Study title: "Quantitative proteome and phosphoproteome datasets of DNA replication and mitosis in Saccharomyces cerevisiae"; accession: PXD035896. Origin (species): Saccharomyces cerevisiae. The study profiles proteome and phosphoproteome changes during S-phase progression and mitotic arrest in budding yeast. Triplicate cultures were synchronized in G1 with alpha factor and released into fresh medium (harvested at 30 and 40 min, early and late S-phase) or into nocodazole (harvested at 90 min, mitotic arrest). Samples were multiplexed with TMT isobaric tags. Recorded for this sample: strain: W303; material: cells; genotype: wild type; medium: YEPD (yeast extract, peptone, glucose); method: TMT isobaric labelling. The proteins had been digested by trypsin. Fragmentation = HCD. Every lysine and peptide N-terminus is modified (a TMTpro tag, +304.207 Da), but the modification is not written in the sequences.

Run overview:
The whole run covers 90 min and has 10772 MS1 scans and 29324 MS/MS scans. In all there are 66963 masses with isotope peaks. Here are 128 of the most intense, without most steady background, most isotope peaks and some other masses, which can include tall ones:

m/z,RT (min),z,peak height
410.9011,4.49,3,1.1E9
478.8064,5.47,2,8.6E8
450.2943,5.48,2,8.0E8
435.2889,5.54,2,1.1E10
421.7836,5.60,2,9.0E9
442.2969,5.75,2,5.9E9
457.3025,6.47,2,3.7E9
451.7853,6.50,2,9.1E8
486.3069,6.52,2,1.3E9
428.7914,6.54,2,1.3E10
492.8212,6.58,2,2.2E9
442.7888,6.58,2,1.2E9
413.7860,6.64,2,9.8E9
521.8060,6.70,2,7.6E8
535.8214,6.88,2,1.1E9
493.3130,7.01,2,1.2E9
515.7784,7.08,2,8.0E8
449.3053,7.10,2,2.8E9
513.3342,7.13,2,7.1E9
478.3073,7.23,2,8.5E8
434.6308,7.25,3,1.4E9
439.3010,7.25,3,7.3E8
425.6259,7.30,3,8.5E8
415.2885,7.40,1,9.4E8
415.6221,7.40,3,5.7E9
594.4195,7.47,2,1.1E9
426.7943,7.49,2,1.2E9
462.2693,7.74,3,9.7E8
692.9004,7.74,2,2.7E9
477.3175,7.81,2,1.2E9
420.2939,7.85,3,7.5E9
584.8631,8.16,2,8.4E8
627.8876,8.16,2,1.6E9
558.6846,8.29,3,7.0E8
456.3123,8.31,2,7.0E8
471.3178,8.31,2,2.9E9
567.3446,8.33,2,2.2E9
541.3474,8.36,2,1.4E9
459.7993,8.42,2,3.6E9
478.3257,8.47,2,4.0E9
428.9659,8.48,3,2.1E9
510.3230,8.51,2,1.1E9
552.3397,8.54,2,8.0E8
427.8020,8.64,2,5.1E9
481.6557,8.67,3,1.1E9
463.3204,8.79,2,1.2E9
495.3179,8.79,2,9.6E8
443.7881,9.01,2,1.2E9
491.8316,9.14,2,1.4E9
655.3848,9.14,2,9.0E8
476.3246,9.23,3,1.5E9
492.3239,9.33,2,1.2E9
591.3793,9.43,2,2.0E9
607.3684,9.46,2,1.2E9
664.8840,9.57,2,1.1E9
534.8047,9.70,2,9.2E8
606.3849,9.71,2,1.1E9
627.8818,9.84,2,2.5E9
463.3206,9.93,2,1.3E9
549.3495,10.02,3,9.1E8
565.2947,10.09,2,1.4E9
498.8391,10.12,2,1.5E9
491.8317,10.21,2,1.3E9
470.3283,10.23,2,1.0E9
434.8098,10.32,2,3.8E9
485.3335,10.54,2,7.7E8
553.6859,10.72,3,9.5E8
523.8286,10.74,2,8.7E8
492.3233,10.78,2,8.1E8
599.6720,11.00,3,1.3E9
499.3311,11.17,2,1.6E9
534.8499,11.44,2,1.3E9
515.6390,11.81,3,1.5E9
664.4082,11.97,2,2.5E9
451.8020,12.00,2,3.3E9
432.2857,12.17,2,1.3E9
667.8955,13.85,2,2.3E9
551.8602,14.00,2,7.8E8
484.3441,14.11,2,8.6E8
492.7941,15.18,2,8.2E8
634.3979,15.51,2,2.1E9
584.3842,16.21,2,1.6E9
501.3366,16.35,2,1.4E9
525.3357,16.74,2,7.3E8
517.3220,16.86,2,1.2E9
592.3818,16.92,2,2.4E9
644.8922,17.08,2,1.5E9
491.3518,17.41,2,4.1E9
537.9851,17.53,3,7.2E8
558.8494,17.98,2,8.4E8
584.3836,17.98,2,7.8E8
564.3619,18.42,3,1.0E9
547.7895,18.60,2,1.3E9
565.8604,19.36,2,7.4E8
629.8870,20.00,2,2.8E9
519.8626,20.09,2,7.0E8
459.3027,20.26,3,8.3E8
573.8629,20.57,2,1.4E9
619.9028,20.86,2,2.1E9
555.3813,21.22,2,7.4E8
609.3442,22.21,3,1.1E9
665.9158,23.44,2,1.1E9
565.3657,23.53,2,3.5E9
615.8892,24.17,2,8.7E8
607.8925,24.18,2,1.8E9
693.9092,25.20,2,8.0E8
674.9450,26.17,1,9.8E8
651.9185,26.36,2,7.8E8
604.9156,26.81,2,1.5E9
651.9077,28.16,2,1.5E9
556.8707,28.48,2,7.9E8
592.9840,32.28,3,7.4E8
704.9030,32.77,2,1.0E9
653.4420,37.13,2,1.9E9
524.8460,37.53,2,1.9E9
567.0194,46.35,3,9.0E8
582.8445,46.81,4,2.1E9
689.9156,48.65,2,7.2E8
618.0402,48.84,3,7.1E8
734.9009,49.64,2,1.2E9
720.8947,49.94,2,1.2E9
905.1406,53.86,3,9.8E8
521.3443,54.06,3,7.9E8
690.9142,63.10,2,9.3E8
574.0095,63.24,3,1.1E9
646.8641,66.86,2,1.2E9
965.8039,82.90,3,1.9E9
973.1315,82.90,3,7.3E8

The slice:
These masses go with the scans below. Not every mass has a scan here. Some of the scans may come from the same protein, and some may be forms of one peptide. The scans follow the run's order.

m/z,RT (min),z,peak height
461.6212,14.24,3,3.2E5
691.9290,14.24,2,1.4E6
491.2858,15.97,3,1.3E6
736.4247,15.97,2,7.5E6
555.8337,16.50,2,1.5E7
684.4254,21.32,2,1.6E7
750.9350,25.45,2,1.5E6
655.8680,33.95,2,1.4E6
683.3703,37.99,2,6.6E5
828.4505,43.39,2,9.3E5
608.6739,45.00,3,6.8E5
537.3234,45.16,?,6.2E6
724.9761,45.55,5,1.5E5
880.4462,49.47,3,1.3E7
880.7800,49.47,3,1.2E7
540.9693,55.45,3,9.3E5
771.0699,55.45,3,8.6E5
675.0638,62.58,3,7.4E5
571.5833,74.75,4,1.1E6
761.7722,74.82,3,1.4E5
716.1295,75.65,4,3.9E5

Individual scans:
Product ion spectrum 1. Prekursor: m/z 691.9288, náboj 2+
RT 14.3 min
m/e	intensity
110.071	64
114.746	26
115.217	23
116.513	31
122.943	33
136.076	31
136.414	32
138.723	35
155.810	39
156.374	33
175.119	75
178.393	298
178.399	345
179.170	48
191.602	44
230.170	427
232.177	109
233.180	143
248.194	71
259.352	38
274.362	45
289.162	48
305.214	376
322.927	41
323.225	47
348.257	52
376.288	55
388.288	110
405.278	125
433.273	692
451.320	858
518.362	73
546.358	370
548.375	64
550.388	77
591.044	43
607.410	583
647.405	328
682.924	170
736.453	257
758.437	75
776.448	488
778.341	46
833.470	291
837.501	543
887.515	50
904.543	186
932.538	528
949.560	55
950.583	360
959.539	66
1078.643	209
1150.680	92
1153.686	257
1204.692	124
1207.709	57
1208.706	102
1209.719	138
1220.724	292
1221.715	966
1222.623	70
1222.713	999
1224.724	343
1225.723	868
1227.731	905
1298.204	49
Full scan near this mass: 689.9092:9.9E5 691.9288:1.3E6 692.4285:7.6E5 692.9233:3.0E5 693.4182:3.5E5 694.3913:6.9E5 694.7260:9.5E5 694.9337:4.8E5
Best candidate: QLTEGVK [0.99]
From: Serine/threonine-protein kinase HRK1 (HRK1, Q08732)
Peak labels: [(451.320, "y1"), (550.388, "y2"), (607.410, "y3"), (736.453, "y4"), (837.501, "y5"), (950.583, "y6"), (433.273, "b1"), (546.358, "b2"), (647.405, "b3"), (776.448, "b4"), (833.470, "b5"), (932.538, "b6"), (758.437, "b4-18"), (405.278, "a1"), (518.362, "a2"), (904.543, "a6"), (682.924, "parent-18^2+"), (305.214, "whole tag")]

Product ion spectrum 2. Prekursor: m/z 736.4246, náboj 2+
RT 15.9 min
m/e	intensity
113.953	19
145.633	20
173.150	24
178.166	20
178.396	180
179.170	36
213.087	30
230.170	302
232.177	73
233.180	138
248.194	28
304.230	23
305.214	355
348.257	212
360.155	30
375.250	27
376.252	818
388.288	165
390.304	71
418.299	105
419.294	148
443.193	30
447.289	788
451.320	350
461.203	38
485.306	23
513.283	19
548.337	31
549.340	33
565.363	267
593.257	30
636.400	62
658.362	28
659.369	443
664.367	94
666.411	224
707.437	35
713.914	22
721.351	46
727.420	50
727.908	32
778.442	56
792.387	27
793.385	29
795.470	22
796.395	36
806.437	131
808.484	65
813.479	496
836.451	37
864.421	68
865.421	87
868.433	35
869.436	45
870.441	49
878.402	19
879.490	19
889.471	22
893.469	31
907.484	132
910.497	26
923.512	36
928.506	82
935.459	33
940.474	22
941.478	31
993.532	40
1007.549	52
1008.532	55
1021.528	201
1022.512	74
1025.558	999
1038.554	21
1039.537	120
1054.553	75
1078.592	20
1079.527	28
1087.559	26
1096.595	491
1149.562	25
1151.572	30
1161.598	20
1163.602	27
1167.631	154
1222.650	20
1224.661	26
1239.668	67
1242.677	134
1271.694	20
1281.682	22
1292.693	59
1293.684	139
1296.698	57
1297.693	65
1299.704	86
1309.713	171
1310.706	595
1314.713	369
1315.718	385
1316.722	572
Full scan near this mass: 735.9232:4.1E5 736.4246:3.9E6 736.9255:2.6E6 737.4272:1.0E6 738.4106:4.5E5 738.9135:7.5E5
Best candidate: AAPDFTNK [0.99]
From: Ribosome assembly protein 3 (RSA3, Q05942)
Peak labels: [(451.320, "y1"), (565.363, "y2"), (666.411, "y3"), (813.479, "y4"), (928.506, "y5"), (1025.558, "y6"), (513.283, "y6^2+"), (1096.595, "y7"), (376.252, "b1"), (447.289, "b2"), (659.369, "b4"), (806.437, "b5"), (907.484, "b6"), (1021.528, "b7"), (548.337, "y2-17"), (795.470, "y4-18"), (910.497, "y5-18"), (1007.549, "y6-18"), (1008.532, "y6-17"), (1078.592, "y7-18"), (889.471, "b6-18"), (348.257, "a1"), (419.294, "a2"), (778.442, "a5"), (879.490, "a6"), (993.532, "a7"), (727.420, "parent-18^2+"), (727.908, "parent-17^2+"), (213.087, "int PD"), (360.155, "int PDF"), (461.203, "int PDFT"), (305.214, "whole tag")]

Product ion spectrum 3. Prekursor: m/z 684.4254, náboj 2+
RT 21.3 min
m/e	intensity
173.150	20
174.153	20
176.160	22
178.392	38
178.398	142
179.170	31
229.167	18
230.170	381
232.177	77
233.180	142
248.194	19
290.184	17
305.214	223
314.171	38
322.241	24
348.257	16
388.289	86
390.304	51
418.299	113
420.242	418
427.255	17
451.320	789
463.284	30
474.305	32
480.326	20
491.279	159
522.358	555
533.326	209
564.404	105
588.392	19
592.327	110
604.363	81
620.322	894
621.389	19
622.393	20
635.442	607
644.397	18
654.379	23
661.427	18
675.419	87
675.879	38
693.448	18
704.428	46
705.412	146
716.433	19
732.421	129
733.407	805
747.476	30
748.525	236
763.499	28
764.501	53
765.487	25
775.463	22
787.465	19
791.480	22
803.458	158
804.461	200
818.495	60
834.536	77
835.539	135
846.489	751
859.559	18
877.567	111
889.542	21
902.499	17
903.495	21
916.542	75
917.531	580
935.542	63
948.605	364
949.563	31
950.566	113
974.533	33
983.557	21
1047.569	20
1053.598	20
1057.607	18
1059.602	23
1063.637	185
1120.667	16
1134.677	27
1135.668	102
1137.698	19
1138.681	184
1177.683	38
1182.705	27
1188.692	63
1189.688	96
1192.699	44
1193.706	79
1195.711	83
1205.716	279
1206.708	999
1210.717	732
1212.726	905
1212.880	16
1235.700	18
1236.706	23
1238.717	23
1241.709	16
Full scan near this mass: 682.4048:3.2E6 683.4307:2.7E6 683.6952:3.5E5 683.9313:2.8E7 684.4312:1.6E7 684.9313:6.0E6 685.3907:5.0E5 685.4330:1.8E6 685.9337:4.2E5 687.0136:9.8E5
Best candidate: DAEILAK [0.99]
From: 10 kDa heat shock protein, mitochondrial (HSP10, P38910)
Peak labels: [(451.320, "y1"), (522.358, "y2"), (635.442, "y3"), (748.525, "y4"), (877.567, "y5"), (948.605, "y6"), (420.242, "b1"), (491.279, "b2"), (620.322, "b3"), (733.407, "b4"), (846.489, "b5"), (917.531, "b6"), (859.559, "y5-18"), (463.284, "a2"), (592.327, "a3"), (705.412, "a4"), (818.495, "a5"), (675.419, "parent-18^2+"), (314.171, "int AEI"), (427.255, "int AEIL"), (305.214, "whole tag")]

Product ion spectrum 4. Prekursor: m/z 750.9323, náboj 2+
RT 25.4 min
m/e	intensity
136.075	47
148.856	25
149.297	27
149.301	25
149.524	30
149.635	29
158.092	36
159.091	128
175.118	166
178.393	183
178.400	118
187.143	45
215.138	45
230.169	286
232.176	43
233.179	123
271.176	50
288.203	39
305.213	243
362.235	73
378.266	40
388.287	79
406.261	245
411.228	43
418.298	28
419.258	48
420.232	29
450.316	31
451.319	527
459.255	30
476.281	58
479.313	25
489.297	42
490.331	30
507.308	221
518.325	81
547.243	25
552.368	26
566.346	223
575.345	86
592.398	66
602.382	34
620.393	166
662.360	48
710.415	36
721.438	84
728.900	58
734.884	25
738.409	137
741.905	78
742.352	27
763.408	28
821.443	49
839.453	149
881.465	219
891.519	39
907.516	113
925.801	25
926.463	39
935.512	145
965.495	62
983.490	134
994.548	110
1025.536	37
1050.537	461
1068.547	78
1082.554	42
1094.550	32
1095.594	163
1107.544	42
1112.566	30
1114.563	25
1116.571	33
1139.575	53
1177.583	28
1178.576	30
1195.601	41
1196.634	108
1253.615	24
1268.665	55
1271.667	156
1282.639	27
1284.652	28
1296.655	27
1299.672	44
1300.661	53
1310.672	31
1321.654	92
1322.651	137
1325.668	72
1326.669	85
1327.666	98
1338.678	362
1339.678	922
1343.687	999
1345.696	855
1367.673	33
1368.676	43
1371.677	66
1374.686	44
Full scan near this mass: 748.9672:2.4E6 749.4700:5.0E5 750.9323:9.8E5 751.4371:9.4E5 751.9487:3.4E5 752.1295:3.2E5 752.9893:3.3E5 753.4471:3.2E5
Best candidate: TTLEWDK [0.90]
From: UTP--glucose-1-phosphate uridylyltransferase (UGP1, P32861)
Peak labels: [(451.319, "y1"), (566.346, "y2"), (881.465, "y4"), (994.548, "y5"), (1095.594, "y6"), (406.261, "b1"), (507.308, "b2"), (620.393, "b3"), (935.512, "b5"), (1050.537, "b6"), (489.297, "b2-18"), (602.382, "b3-18"), (378.266, "a1"), (479.313, "a2"), (592.398, "a3"), (907.516, "a5"), (159.091, "W immonium"), (305.213, "whole tag")]

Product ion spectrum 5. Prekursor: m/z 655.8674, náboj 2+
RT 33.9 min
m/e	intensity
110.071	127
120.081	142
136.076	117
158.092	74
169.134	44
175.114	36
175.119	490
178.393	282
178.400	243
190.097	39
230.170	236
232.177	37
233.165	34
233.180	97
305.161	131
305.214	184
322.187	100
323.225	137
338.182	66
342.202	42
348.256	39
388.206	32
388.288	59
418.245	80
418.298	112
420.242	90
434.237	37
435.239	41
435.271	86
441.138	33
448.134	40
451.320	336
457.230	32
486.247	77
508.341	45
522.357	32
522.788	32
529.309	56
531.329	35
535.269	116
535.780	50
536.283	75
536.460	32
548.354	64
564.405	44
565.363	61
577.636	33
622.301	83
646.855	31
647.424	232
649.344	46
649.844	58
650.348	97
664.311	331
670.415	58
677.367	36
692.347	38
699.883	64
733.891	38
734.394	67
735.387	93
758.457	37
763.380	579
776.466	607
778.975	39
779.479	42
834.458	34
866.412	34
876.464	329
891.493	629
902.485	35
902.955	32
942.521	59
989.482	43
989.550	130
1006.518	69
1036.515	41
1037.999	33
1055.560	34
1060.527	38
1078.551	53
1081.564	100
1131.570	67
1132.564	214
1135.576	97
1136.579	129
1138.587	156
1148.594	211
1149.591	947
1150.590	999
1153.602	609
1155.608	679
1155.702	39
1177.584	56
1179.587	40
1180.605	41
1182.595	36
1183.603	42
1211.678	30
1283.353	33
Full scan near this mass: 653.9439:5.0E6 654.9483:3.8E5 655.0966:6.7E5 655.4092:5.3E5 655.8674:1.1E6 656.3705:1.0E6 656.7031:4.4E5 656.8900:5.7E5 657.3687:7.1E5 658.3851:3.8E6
Best candidate: DDEVILFR [0.99]
From: 10 kDa heat shock protein, mitochondrial (HSP10, P38910)
Peak labels: [(175.119, "y1"), (322.187, "y2"), (435.271, "y3"), (548.354, "y4"), (647.424, "y5"), (776.466, "y6"), (891.493, "y7"), (420.242, "b1"), (535.269, "b2"), (664.311, "b3"), (763.380, "b4"), (876.464, "b5"), (989.550, "b6"), (158.092, "y1-17"), (305.161, "y2-17"), (418.245, "y3-17"), (531.329, "y4-17"), (758.457, "y6-18"), (735.387, "a4"), (646.855, "parent-18^2+"), (342.202, "int EVI"), (457.230, "int DEVI"), (120.081, "F immonium"), (305.214, "whole tag")]

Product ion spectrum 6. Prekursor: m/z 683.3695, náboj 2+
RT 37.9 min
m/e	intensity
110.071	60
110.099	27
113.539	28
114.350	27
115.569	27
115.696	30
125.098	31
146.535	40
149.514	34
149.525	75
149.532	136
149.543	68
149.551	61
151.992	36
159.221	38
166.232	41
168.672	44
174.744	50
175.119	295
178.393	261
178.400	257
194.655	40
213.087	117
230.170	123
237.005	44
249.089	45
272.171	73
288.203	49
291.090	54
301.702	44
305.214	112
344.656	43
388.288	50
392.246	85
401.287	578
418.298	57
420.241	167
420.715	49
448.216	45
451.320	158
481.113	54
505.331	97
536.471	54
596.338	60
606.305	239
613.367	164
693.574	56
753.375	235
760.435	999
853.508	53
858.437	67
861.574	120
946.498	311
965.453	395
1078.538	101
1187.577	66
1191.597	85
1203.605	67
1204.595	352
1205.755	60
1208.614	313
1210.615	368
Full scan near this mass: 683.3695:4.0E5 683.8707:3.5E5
Best candidate: DADFPDLIR [0.99]
From: Chromatin structure-remodeling complex subunit RSC2 (RSC2, Q06488)
Peak labels: [(175.119, "y1"), (288.203, "y2"), (401.287, "y3"), (613.367, "y5"), (760.435, "y6"), (946.498, "y8"), (420.241, "b1"), (606.305, "b3"), (753.375, "b4"), (965.453, "b6"), (1078.538, "b7"), (596.338, "y5-17"), (858.437, "y7-17"), (392.246, "a1"), (213.087, "int PD"), (305.214, "whole tag")]

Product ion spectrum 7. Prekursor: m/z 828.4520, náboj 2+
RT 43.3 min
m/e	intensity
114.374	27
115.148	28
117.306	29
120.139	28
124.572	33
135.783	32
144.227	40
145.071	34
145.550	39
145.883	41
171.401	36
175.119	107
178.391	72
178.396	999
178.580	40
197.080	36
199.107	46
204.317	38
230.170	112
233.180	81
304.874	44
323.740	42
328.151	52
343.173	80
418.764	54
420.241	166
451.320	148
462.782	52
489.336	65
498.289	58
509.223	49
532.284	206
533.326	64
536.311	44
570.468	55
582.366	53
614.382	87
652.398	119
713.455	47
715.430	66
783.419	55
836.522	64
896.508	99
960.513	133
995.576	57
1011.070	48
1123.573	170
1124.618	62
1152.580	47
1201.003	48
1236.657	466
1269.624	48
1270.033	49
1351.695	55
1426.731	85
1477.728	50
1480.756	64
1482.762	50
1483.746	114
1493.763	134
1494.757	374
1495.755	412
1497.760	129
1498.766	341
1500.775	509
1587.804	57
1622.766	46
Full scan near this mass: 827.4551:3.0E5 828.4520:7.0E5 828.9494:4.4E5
Best candidate: DLYSLVEATNAR [0.99]
From: D-2-hydroxyglutarate--pyruvate transhydrogenase DLD2 (DLD2, P46681)
Peak labels: [(175.119, "y1"), (532.284, "y5"), (960.513, "y9"), (1123.573, "y10"), (1236.657, "y11"), (420.241, "b1"), (533.326, "b2"), (783.419, "b4"), (896.508, "b5"), (995.576, "b6"), (1124.618, "b7"), (343.173, "y3-17")]

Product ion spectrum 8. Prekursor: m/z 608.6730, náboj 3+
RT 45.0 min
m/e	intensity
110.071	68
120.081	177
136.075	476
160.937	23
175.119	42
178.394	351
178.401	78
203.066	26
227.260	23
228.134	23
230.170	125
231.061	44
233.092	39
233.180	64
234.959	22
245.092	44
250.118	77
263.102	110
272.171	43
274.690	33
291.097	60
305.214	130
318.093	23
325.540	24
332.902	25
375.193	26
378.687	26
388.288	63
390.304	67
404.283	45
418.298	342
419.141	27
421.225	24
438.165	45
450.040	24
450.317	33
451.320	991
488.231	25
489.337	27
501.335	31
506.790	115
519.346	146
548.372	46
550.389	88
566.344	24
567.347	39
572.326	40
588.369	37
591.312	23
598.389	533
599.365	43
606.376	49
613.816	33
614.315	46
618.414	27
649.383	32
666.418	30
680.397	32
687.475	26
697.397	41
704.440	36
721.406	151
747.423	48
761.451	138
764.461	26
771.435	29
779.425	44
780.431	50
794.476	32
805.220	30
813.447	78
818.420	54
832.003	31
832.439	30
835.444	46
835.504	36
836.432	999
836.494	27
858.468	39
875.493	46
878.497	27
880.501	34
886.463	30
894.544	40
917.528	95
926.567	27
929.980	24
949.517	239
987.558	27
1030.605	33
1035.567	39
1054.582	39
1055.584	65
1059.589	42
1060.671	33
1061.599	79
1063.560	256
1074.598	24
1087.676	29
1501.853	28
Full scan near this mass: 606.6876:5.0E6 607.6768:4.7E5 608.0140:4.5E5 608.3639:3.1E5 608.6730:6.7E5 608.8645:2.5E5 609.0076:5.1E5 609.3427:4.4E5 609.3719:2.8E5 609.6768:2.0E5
Best candidate: LTSDDLNYFK [0.99]
From: D-2-hydroxyglutarate--pyruvate transhydrogenase DLD2 (DLD2, P46681)
Peak labels: [(451.320, "y1"), (598.389, "y2"), (761.451, "y3"), (875.493, "y4"), (418.298, "b1"), (519.346, "b2"), (606.376, "b3"), (721.406, "b4"), (836.432, "b5"), (949.517, "b6"), (1063.560, "b7"), (858.468, "y4-17"), (501.335, "b2-18"), (588.369, "b3-18"), (818.420, "b5-18"), (390.304, "a1"), (1035.567, "a7"), (203.066, "int SD"), (228.134, "int LN"), (231.061, "int DD"), (318.093, "int SDD"), (419.141, "int TSDD"), (120.081, "F immonium"), (136.075, "Y immonium"), (305.214, "whole tag")]

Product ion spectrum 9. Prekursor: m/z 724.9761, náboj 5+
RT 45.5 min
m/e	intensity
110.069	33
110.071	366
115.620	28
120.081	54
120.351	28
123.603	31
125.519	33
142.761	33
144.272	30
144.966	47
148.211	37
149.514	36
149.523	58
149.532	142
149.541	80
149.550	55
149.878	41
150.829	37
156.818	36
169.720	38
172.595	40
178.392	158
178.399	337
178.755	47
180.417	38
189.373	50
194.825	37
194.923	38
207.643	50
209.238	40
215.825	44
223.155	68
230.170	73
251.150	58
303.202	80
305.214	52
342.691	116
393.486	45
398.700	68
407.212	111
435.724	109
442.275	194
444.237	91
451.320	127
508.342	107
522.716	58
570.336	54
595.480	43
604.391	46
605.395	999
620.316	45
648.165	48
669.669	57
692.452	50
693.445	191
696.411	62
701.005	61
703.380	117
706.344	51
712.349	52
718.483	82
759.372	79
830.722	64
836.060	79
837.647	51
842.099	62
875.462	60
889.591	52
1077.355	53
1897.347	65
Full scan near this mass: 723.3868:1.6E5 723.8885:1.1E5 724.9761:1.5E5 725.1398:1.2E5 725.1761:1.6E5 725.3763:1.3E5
Best candidate: HQNEGQSEDNKEEWGEFLHLPGK [0.90]
From: Vacuolar protein sorting-associated protein 1 (VPS1, P21576)
Peak labels: [(451.320, "y1"), (508.342, "y2"), (605.395, "y3"), (303.202, "y3^2+"), (718.483, "y4"), (442.275, "b1"), (570.336, "b2"), (342.691, "b3^2+"), (407.212, "b4^2+"), (435.724, "b5^2+"), (836.060, "b16^3+"), (398.700, "b4-17^2+"), (223.155, "int LH-28"), (251.150, "int LH"), (110.071, "H immonium"), (120.081, "F immonium"), (305.214, "whole tag")]

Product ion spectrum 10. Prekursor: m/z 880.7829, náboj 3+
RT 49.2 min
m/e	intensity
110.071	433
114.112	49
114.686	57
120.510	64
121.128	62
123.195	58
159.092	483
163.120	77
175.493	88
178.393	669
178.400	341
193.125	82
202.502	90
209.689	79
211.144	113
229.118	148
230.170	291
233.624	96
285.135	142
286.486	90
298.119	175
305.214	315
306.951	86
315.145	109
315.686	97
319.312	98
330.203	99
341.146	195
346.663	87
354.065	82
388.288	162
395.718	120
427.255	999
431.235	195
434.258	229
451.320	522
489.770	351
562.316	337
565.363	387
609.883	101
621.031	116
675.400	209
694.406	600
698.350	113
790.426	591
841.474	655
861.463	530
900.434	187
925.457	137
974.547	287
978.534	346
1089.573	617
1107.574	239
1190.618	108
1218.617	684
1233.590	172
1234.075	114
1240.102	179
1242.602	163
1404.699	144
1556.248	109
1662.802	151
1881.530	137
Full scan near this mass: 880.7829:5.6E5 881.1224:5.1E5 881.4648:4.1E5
Best candidate: EQIDALDEWQEHFENK via the M+1 peak [0.99]
From: Damage response protein 1 (DAP1, Q12091)
Peak labels: [(451.320, "y1"), (565.363, "y2"), (694.406, "y3"), (841.474, "y4"), (978.534, "y5"), (489.770, "y5^2+"), (1107.574, "y6"), (925.457, "y12^2+"), (434.258, "b1"), (562.316, "b2"), (675.400, "b3"), (790.426, "b4"), (861.463, "b5"), (974.547, "b6"), (1089.573, "b7"), (1218.617, "b8"), (1404.699, "b9"), (1190.618, "a8"), (229.118, "int ID"), (285.135, "int HF"), (315.145, "int WQ"), (110.071, "H immonium"), (159.092, "W immonium"), (305.214, "whole tag")]

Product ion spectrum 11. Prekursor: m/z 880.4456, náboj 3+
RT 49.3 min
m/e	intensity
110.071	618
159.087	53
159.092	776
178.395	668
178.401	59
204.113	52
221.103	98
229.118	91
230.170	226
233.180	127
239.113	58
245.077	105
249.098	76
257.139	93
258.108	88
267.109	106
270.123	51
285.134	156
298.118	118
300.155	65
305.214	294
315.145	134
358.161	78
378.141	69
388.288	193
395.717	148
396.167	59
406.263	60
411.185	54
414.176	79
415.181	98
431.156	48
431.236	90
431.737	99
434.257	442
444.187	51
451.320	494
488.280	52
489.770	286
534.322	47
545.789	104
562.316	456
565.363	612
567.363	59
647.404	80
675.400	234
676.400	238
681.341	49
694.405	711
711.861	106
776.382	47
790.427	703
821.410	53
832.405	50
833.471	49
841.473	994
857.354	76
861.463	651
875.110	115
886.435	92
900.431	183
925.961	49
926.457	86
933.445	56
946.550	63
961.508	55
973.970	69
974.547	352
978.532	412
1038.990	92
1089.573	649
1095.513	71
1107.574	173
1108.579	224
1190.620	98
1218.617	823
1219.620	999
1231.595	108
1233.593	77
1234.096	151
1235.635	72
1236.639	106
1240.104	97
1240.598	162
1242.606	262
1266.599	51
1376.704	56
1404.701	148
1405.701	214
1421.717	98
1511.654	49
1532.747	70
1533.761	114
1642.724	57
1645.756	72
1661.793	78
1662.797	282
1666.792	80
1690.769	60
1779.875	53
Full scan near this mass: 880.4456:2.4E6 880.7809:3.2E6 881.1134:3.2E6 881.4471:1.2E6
Best candidate: EQIDALDEWQEHFENK [0.99]
From: Damage response protein 1 (DAP1, Q12091)
Peak labels: [(451.320, "y1"), (565.363, "y2"), (694.405, "y3"), (841.473, "y4"), (978.532, "y5"), (489.770, "y5^2+"), (1107.574, "y6"), (1235.635, "y7"), (1421.717, "y8"), (434.257, "b1"), (562.316, "b2"), (675.400, "b3"), (790.427, "b4"), (861.463, "b5"), (974.547, "b6"), (1089.573, "b7"), (1218.617, "b8"), (1404.701, "b9"), (1532.747, "b10"), (1661.793, "b11"), (676.400, "y3-18"), (961.508, "y5-17"), (973.970, "y13-18^2+"), (406.263, "a1"), (534.322, "a2"), (647.404, "a3"), (833.471, "a5"), (946.550, "a6"), (1190.620, "a8"), (1376.704, "a9"), (229.118, "int ID"), (239.113, "int EH-28"), (245.077, "int DE"), (249.098, "int EH-18"), (257.139, "int HF-28"), (258.108, "int QE"), (267.109, "int EH"), (285.134, "int HF"), (300.155, "int IDA"), (315.145, "int WQ"), (358.161, "int LDE"), (396.167, "int EHF-18"), (414.176, "int EHF"), (415.181, "int DALD"), (431.156, "int DEW"), (444.187, "int EWQ"), (110.071, "H immonium"), (159.092, "W immonium"), (305.214, "whole tag"), (1108.579, "y6 13C"), (1219.620, "b8 13C"), (1236.639, "y7 13C"), (1405.701, "b9 13C"), (1533.761, "b10 13C")]

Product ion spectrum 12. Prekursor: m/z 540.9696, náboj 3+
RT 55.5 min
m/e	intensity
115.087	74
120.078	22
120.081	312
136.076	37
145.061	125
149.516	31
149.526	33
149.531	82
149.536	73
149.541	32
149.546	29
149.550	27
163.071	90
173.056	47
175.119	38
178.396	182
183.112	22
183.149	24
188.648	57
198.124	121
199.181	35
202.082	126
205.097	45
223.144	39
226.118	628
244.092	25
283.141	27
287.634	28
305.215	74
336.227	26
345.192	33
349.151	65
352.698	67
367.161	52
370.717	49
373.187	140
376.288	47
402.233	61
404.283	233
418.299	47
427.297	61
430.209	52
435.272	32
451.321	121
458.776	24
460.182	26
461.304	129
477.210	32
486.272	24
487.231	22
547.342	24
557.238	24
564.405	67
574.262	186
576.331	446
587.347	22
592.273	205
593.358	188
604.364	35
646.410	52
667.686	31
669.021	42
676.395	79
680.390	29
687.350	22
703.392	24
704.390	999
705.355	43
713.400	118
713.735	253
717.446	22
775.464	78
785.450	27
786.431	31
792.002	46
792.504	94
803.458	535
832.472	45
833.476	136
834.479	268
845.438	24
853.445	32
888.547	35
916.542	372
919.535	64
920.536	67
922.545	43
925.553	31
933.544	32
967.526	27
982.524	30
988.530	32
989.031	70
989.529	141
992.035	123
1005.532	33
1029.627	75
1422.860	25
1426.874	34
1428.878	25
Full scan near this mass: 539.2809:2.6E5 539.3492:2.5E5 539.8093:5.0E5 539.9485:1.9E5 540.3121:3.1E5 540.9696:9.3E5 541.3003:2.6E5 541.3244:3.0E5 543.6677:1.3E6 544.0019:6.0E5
Best candidate: VGDQVLIPQFGGS [0.99]
From: 10 kDa heat shock protein, mitochondrial (HSP10, P38910)
Peak labels: [(163.071, "y2"), (367.161, "y4"), (592.273, "y6"), (705.355, "y7"), (404.283, "b1"), (461.304, "b2"), (576.331, "b3"), (704.390, "b4"), (803.458, "b5"), (916.542, "b6"), (1029.627, "b7"), (145.061, "y2-18"), (202.082, "y3-18"), (349.151, "y4-18"), (477.210, "y5-18"), (574.262, "y6-18"), (785.450, "b5-18"), (786.431, "b5-17"), (376.288, "a1"), (676.395, "a4"), (775.464, "a5"), (888.547, "a6"), (173.056, "int GD"), (198.124, "int PQ-28"), (205.097, "int FG"), (226.118, "int PQ"), (244.092, "int DQ"), (373.187, "int PQF"), (430.209, "int PQFG"), (486.272, "int IPQF"), (487.231, "int PQFGG"), (120.081, "F immonium"), (305.215, "whole tag")]

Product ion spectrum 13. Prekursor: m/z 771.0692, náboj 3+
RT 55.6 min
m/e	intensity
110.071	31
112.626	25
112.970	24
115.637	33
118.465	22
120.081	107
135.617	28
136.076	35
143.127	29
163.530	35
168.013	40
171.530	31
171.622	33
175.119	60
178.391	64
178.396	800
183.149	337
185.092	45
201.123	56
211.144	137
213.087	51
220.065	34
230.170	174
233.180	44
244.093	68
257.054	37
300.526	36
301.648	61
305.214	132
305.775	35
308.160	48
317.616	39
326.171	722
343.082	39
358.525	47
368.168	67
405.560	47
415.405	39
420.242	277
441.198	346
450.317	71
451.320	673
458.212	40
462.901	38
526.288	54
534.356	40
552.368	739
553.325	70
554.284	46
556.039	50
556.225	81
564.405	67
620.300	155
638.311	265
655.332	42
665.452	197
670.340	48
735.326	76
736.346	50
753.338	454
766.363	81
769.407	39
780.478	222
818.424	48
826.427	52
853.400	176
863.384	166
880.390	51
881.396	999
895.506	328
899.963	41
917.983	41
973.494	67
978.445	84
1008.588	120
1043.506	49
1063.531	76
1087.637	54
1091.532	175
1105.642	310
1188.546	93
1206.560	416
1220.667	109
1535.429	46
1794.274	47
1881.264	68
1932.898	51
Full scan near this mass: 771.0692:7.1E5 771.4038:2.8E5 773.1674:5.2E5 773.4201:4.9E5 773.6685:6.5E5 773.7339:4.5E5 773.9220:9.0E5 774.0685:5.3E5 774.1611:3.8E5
Best candidate: DW(diox)DQPIDPLDDLTK [0.90]
From: Damage response protein 1 (DAP1, Q12091)
Peak labels: [(451.320, "y1"), (552.368, "y2"), (665.452, "y3"), (780.478, "y4"), (895.506, "y5"), (1008.588, "y6"), (1105.642, "y7"), (553.325, "y7^2+"), (1220.667, "y8"), (420.242, "b1"), (638.311, "b2"), (753.338, "b3"), (881.396, "b4"), (978.445, "b5"), (1091.532, "b6"), (1206.560, "b7"), (534.356, "y2-18"), (1087.637, "y7-18"), (620.300, "b2-18"), (735.326, "b3-18"), (863.384, "b4-18"), (1188.546, "b7-18"), (853.400, "a4"), (1063.531, "a6"), (183.149, "int PI-28"), (185.092, "int DP-28"), (211.144, "int PI"), (213.087, "int DP"), (244.093, "int DQ"), (326.171, "int PID"), (441.198, "int DPLD"), (554.284, "int PLDDL"), (655.332, "int PLDDLT"), (305.214, "whole tag")]

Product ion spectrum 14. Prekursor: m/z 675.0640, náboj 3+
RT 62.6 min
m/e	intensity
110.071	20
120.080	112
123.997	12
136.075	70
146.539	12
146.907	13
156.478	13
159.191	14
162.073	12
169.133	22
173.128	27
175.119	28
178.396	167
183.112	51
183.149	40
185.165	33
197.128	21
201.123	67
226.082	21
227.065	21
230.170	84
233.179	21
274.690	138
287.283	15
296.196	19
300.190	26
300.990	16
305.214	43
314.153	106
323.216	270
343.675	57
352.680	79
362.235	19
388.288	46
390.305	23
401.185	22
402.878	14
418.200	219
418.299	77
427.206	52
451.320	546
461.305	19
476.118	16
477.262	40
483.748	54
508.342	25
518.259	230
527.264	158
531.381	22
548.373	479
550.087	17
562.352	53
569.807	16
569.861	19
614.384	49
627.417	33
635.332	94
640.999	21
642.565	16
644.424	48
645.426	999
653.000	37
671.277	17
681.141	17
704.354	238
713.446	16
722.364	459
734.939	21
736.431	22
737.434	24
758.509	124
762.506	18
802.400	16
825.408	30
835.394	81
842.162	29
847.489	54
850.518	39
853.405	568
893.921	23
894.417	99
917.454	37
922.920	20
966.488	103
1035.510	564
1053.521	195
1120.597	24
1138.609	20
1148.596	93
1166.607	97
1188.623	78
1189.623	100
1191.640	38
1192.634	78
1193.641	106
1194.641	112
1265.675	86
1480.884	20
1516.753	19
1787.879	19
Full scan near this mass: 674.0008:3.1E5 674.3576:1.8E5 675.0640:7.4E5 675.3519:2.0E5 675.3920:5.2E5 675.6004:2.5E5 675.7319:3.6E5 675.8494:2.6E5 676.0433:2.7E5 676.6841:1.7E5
Best candidate: GN(deam)GTSMISLVIPPK [0.99]
From: Eukaryotic peptide chain release factor subunit 1 (SUP45, P12385)
Peak labels: [(451.320, "y1"), (548.373, "y2"), (274.690, "y2^2+"), (645.426, "y3"), (323.216, "y3^2+"), (758.509, "y4"), (362.235, "b1"), (477.262, "b2"), (635.332, "b4"), (722.364, "b5"), (853.405, "b6"), (966.488, "b7"), (1053.521, "b8"), (1166.607, "b9"), (1265.675, "b10"), (627.417, "y3-18"), (704.354, "b5-18"), (835.394, "b6-18"), (1035.510, "b8-18"), (1148.596, "b9-18"), (825.408, "a6"), (1138.609, "a9"), (173.128, "int IS-28"), (183.112, "int IS-18"), (201.123, "int IS"), (300.190, "int SLV"), (305.214, "whole tag")]

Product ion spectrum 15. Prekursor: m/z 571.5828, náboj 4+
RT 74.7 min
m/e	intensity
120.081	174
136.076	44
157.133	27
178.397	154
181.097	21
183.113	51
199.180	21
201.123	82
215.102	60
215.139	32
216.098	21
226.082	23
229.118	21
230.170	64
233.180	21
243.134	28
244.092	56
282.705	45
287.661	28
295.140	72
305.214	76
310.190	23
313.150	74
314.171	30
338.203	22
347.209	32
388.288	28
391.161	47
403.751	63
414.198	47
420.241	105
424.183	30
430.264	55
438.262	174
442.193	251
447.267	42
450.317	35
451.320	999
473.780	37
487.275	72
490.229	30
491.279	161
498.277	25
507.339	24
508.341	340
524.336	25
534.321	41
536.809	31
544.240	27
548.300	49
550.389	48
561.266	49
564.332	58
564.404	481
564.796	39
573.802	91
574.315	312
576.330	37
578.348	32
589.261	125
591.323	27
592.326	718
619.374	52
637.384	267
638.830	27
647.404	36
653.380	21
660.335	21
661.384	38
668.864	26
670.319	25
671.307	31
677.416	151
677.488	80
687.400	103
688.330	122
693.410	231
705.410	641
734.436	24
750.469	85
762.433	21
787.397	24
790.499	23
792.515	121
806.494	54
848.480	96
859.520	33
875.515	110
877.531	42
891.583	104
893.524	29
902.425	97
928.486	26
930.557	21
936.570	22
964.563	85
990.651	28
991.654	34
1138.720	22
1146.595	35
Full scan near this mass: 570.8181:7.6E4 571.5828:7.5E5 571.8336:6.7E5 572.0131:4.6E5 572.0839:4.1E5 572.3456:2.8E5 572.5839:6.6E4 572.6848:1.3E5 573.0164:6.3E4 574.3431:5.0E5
Best candidate: DATIPTNEFVVDIIK [0.99]
From: Vacuolar protein sorting-associated protein 1 (VPS1, P21576)
Peak labels: [(451.320, "y1"), (564.404, "y2"), (282.705, "y2^2+"), (677.488, "y3"), (792.515, "y4"), (891.583, "y5"), (990.651, "y6"), (420.241, "b1"), (491.279, "b2"), (592.326, "b3"), (705.410, "b4"), (1146.595, "b8"), (574.315, "b3-18"), (687.400, "b4-18"), (564.332, "a3"), (677.416, "a4"), (201.123, "int DI-28"), (215.102, "int VD"), (215.139, "int TI"), (216.098, "int TN"), (226.082, "int NE-18"), (229.118, "int DI"), (244.092, "int NE"), (295.140, "int PTN-18"), (313.150, "int PTN"), (314.171, "int VVD"), (391.161, "int NEF"), (442.193, "int PTNE"), (490.229, "int NEFV"), (589.261, "int PTNEF"), (688.330, "int PTNEFV"), (120.081, "F immonium"), (305.214, "whole tag"), (991.654, "y6 13C")]

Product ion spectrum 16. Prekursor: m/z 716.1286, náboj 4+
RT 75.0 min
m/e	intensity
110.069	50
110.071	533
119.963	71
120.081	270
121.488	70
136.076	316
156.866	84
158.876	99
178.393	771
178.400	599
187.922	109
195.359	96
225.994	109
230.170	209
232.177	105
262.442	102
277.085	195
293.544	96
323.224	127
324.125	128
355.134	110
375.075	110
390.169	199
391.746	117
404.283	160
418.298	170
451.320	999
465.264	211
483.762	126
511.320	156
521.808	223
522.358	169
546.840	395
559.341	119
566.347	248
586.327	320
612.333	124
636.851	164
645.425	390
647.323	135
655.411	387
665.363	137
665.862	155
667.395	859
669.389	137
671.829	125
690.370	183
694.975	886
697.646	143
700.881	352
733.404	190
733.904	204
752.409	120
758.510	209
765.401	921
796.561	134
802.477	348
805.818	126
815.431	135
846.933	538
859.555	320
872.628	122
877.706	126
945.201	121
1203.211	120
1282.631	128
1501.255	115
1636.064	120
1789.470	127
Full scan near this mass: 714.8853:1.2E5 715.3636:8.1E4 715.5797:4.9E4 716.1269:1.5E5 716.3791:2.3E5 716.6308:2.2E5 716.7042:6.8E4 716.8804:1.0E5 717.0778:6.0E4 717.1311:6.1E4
Best candidate: ILNHM(ox)IETGAEYIM(ox)ELTDK [0.99]
From: UTP--glucose-1-phosphate uridylyltransferase (UGP1, P32861)
Peak labels: [(451.320, "y1"), (566.347, "y2"), (667.395, "y3"), (418.298, "b1"), (645.425, "b3"), (391.746, "b4^2+"), (465.264, "b5^2+"), (521.808, "b6^2+"), (586.327, "b7^2+"), (636.851, "b8^2+"), (665.363, "b9^2+"), (700.881, "b10^2+"), (765.401, "b11^2+"), (846.933, "b12^2+"), (390.169, "int M(ox)IE"), (110.071, "H immonium"), (136.076, "Y immonium"), (665.862, "b9^2+ 13C")]

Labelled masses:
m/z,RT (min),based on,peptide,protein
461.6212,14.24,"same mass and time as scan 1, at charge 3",QLTEGVK,HRK1
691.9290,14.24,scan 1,QLTEGVK,HRK1
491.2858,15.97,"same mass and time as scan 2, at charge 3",AAPDFTNK,RSA3
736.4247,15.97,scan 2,AAPDFTNK,RSA3
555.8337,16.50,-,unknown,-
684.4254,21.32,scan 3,DAEILAK,HSP10
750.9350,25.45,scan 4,TTLEWDK,UGP1
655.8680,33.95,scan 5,DDEVILFR,HSP10
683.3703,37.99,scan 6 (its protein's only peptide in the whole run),DADFPDLIR,RSC2 (rests on one peptide)
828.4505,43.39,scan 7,DLYSLVEATNAR,DLD2
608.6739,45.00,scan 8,LTSDDLNYFK,DLD2
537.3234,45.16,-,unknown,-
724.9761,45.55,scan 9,HQNEGQSEDNKEEWGEFLHLPGK,VPS1
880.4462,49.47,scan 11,EQIDALDEWQEHFENK,DAP1
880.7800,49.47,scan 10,EQIDALDEWQEHFENK via the M+1 peak,DAP1
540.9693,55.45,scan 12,VGDQVLIPQFGGS,HSP10
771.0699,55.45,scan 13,DW(diox)DQPIDPLDDLTK,DAP1
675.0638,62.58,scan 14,GN(deam)GTSMISLVIPPK,SUP45
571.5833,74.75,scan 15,DATIPTNEFVVDIIK,VPS1
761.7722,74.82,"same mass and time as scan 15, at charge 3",DATIPTNEFVVDIIK,VPS1
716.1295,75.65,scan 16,ILNHM(ox)IETGAEYIM(ox)ELTDK,UGP1

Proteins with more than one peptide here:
- Scans 3, 5 and 12: 3 peptides of 10 kDa heat shock protein, mitochondrial (HSP10, P38910). These scans cover residues 69-81 and 88-102 of its 106 residues.
- Scans 4 and 16: 2 peptides of UTP--glucose-1-phosphate uridylyltransferase (UGP1, P32861). These scans cover residues 70-76 and 256-274 of its 499 residues.
- Scans 7 and 8: 2 peptides of D-2-hydroxyglutarate--pyruvate transhydrogenase DLD2 (DLD2, P46681). These scans cover residues 61-70 and 414-425 of its 530 residues.
- Scans 9 and 15: 2 peptides of Vacuolar protein sorting-associated protein 1 (VPS1, P21576). These scans cover residues 109-131 and 507-521 of its 704 residues.
- Scans 10, 11 and 13: 2 peptides of Damage response protein 1 (DAP1, Q12091). These scans cover residues 108-137 of its 152 residues.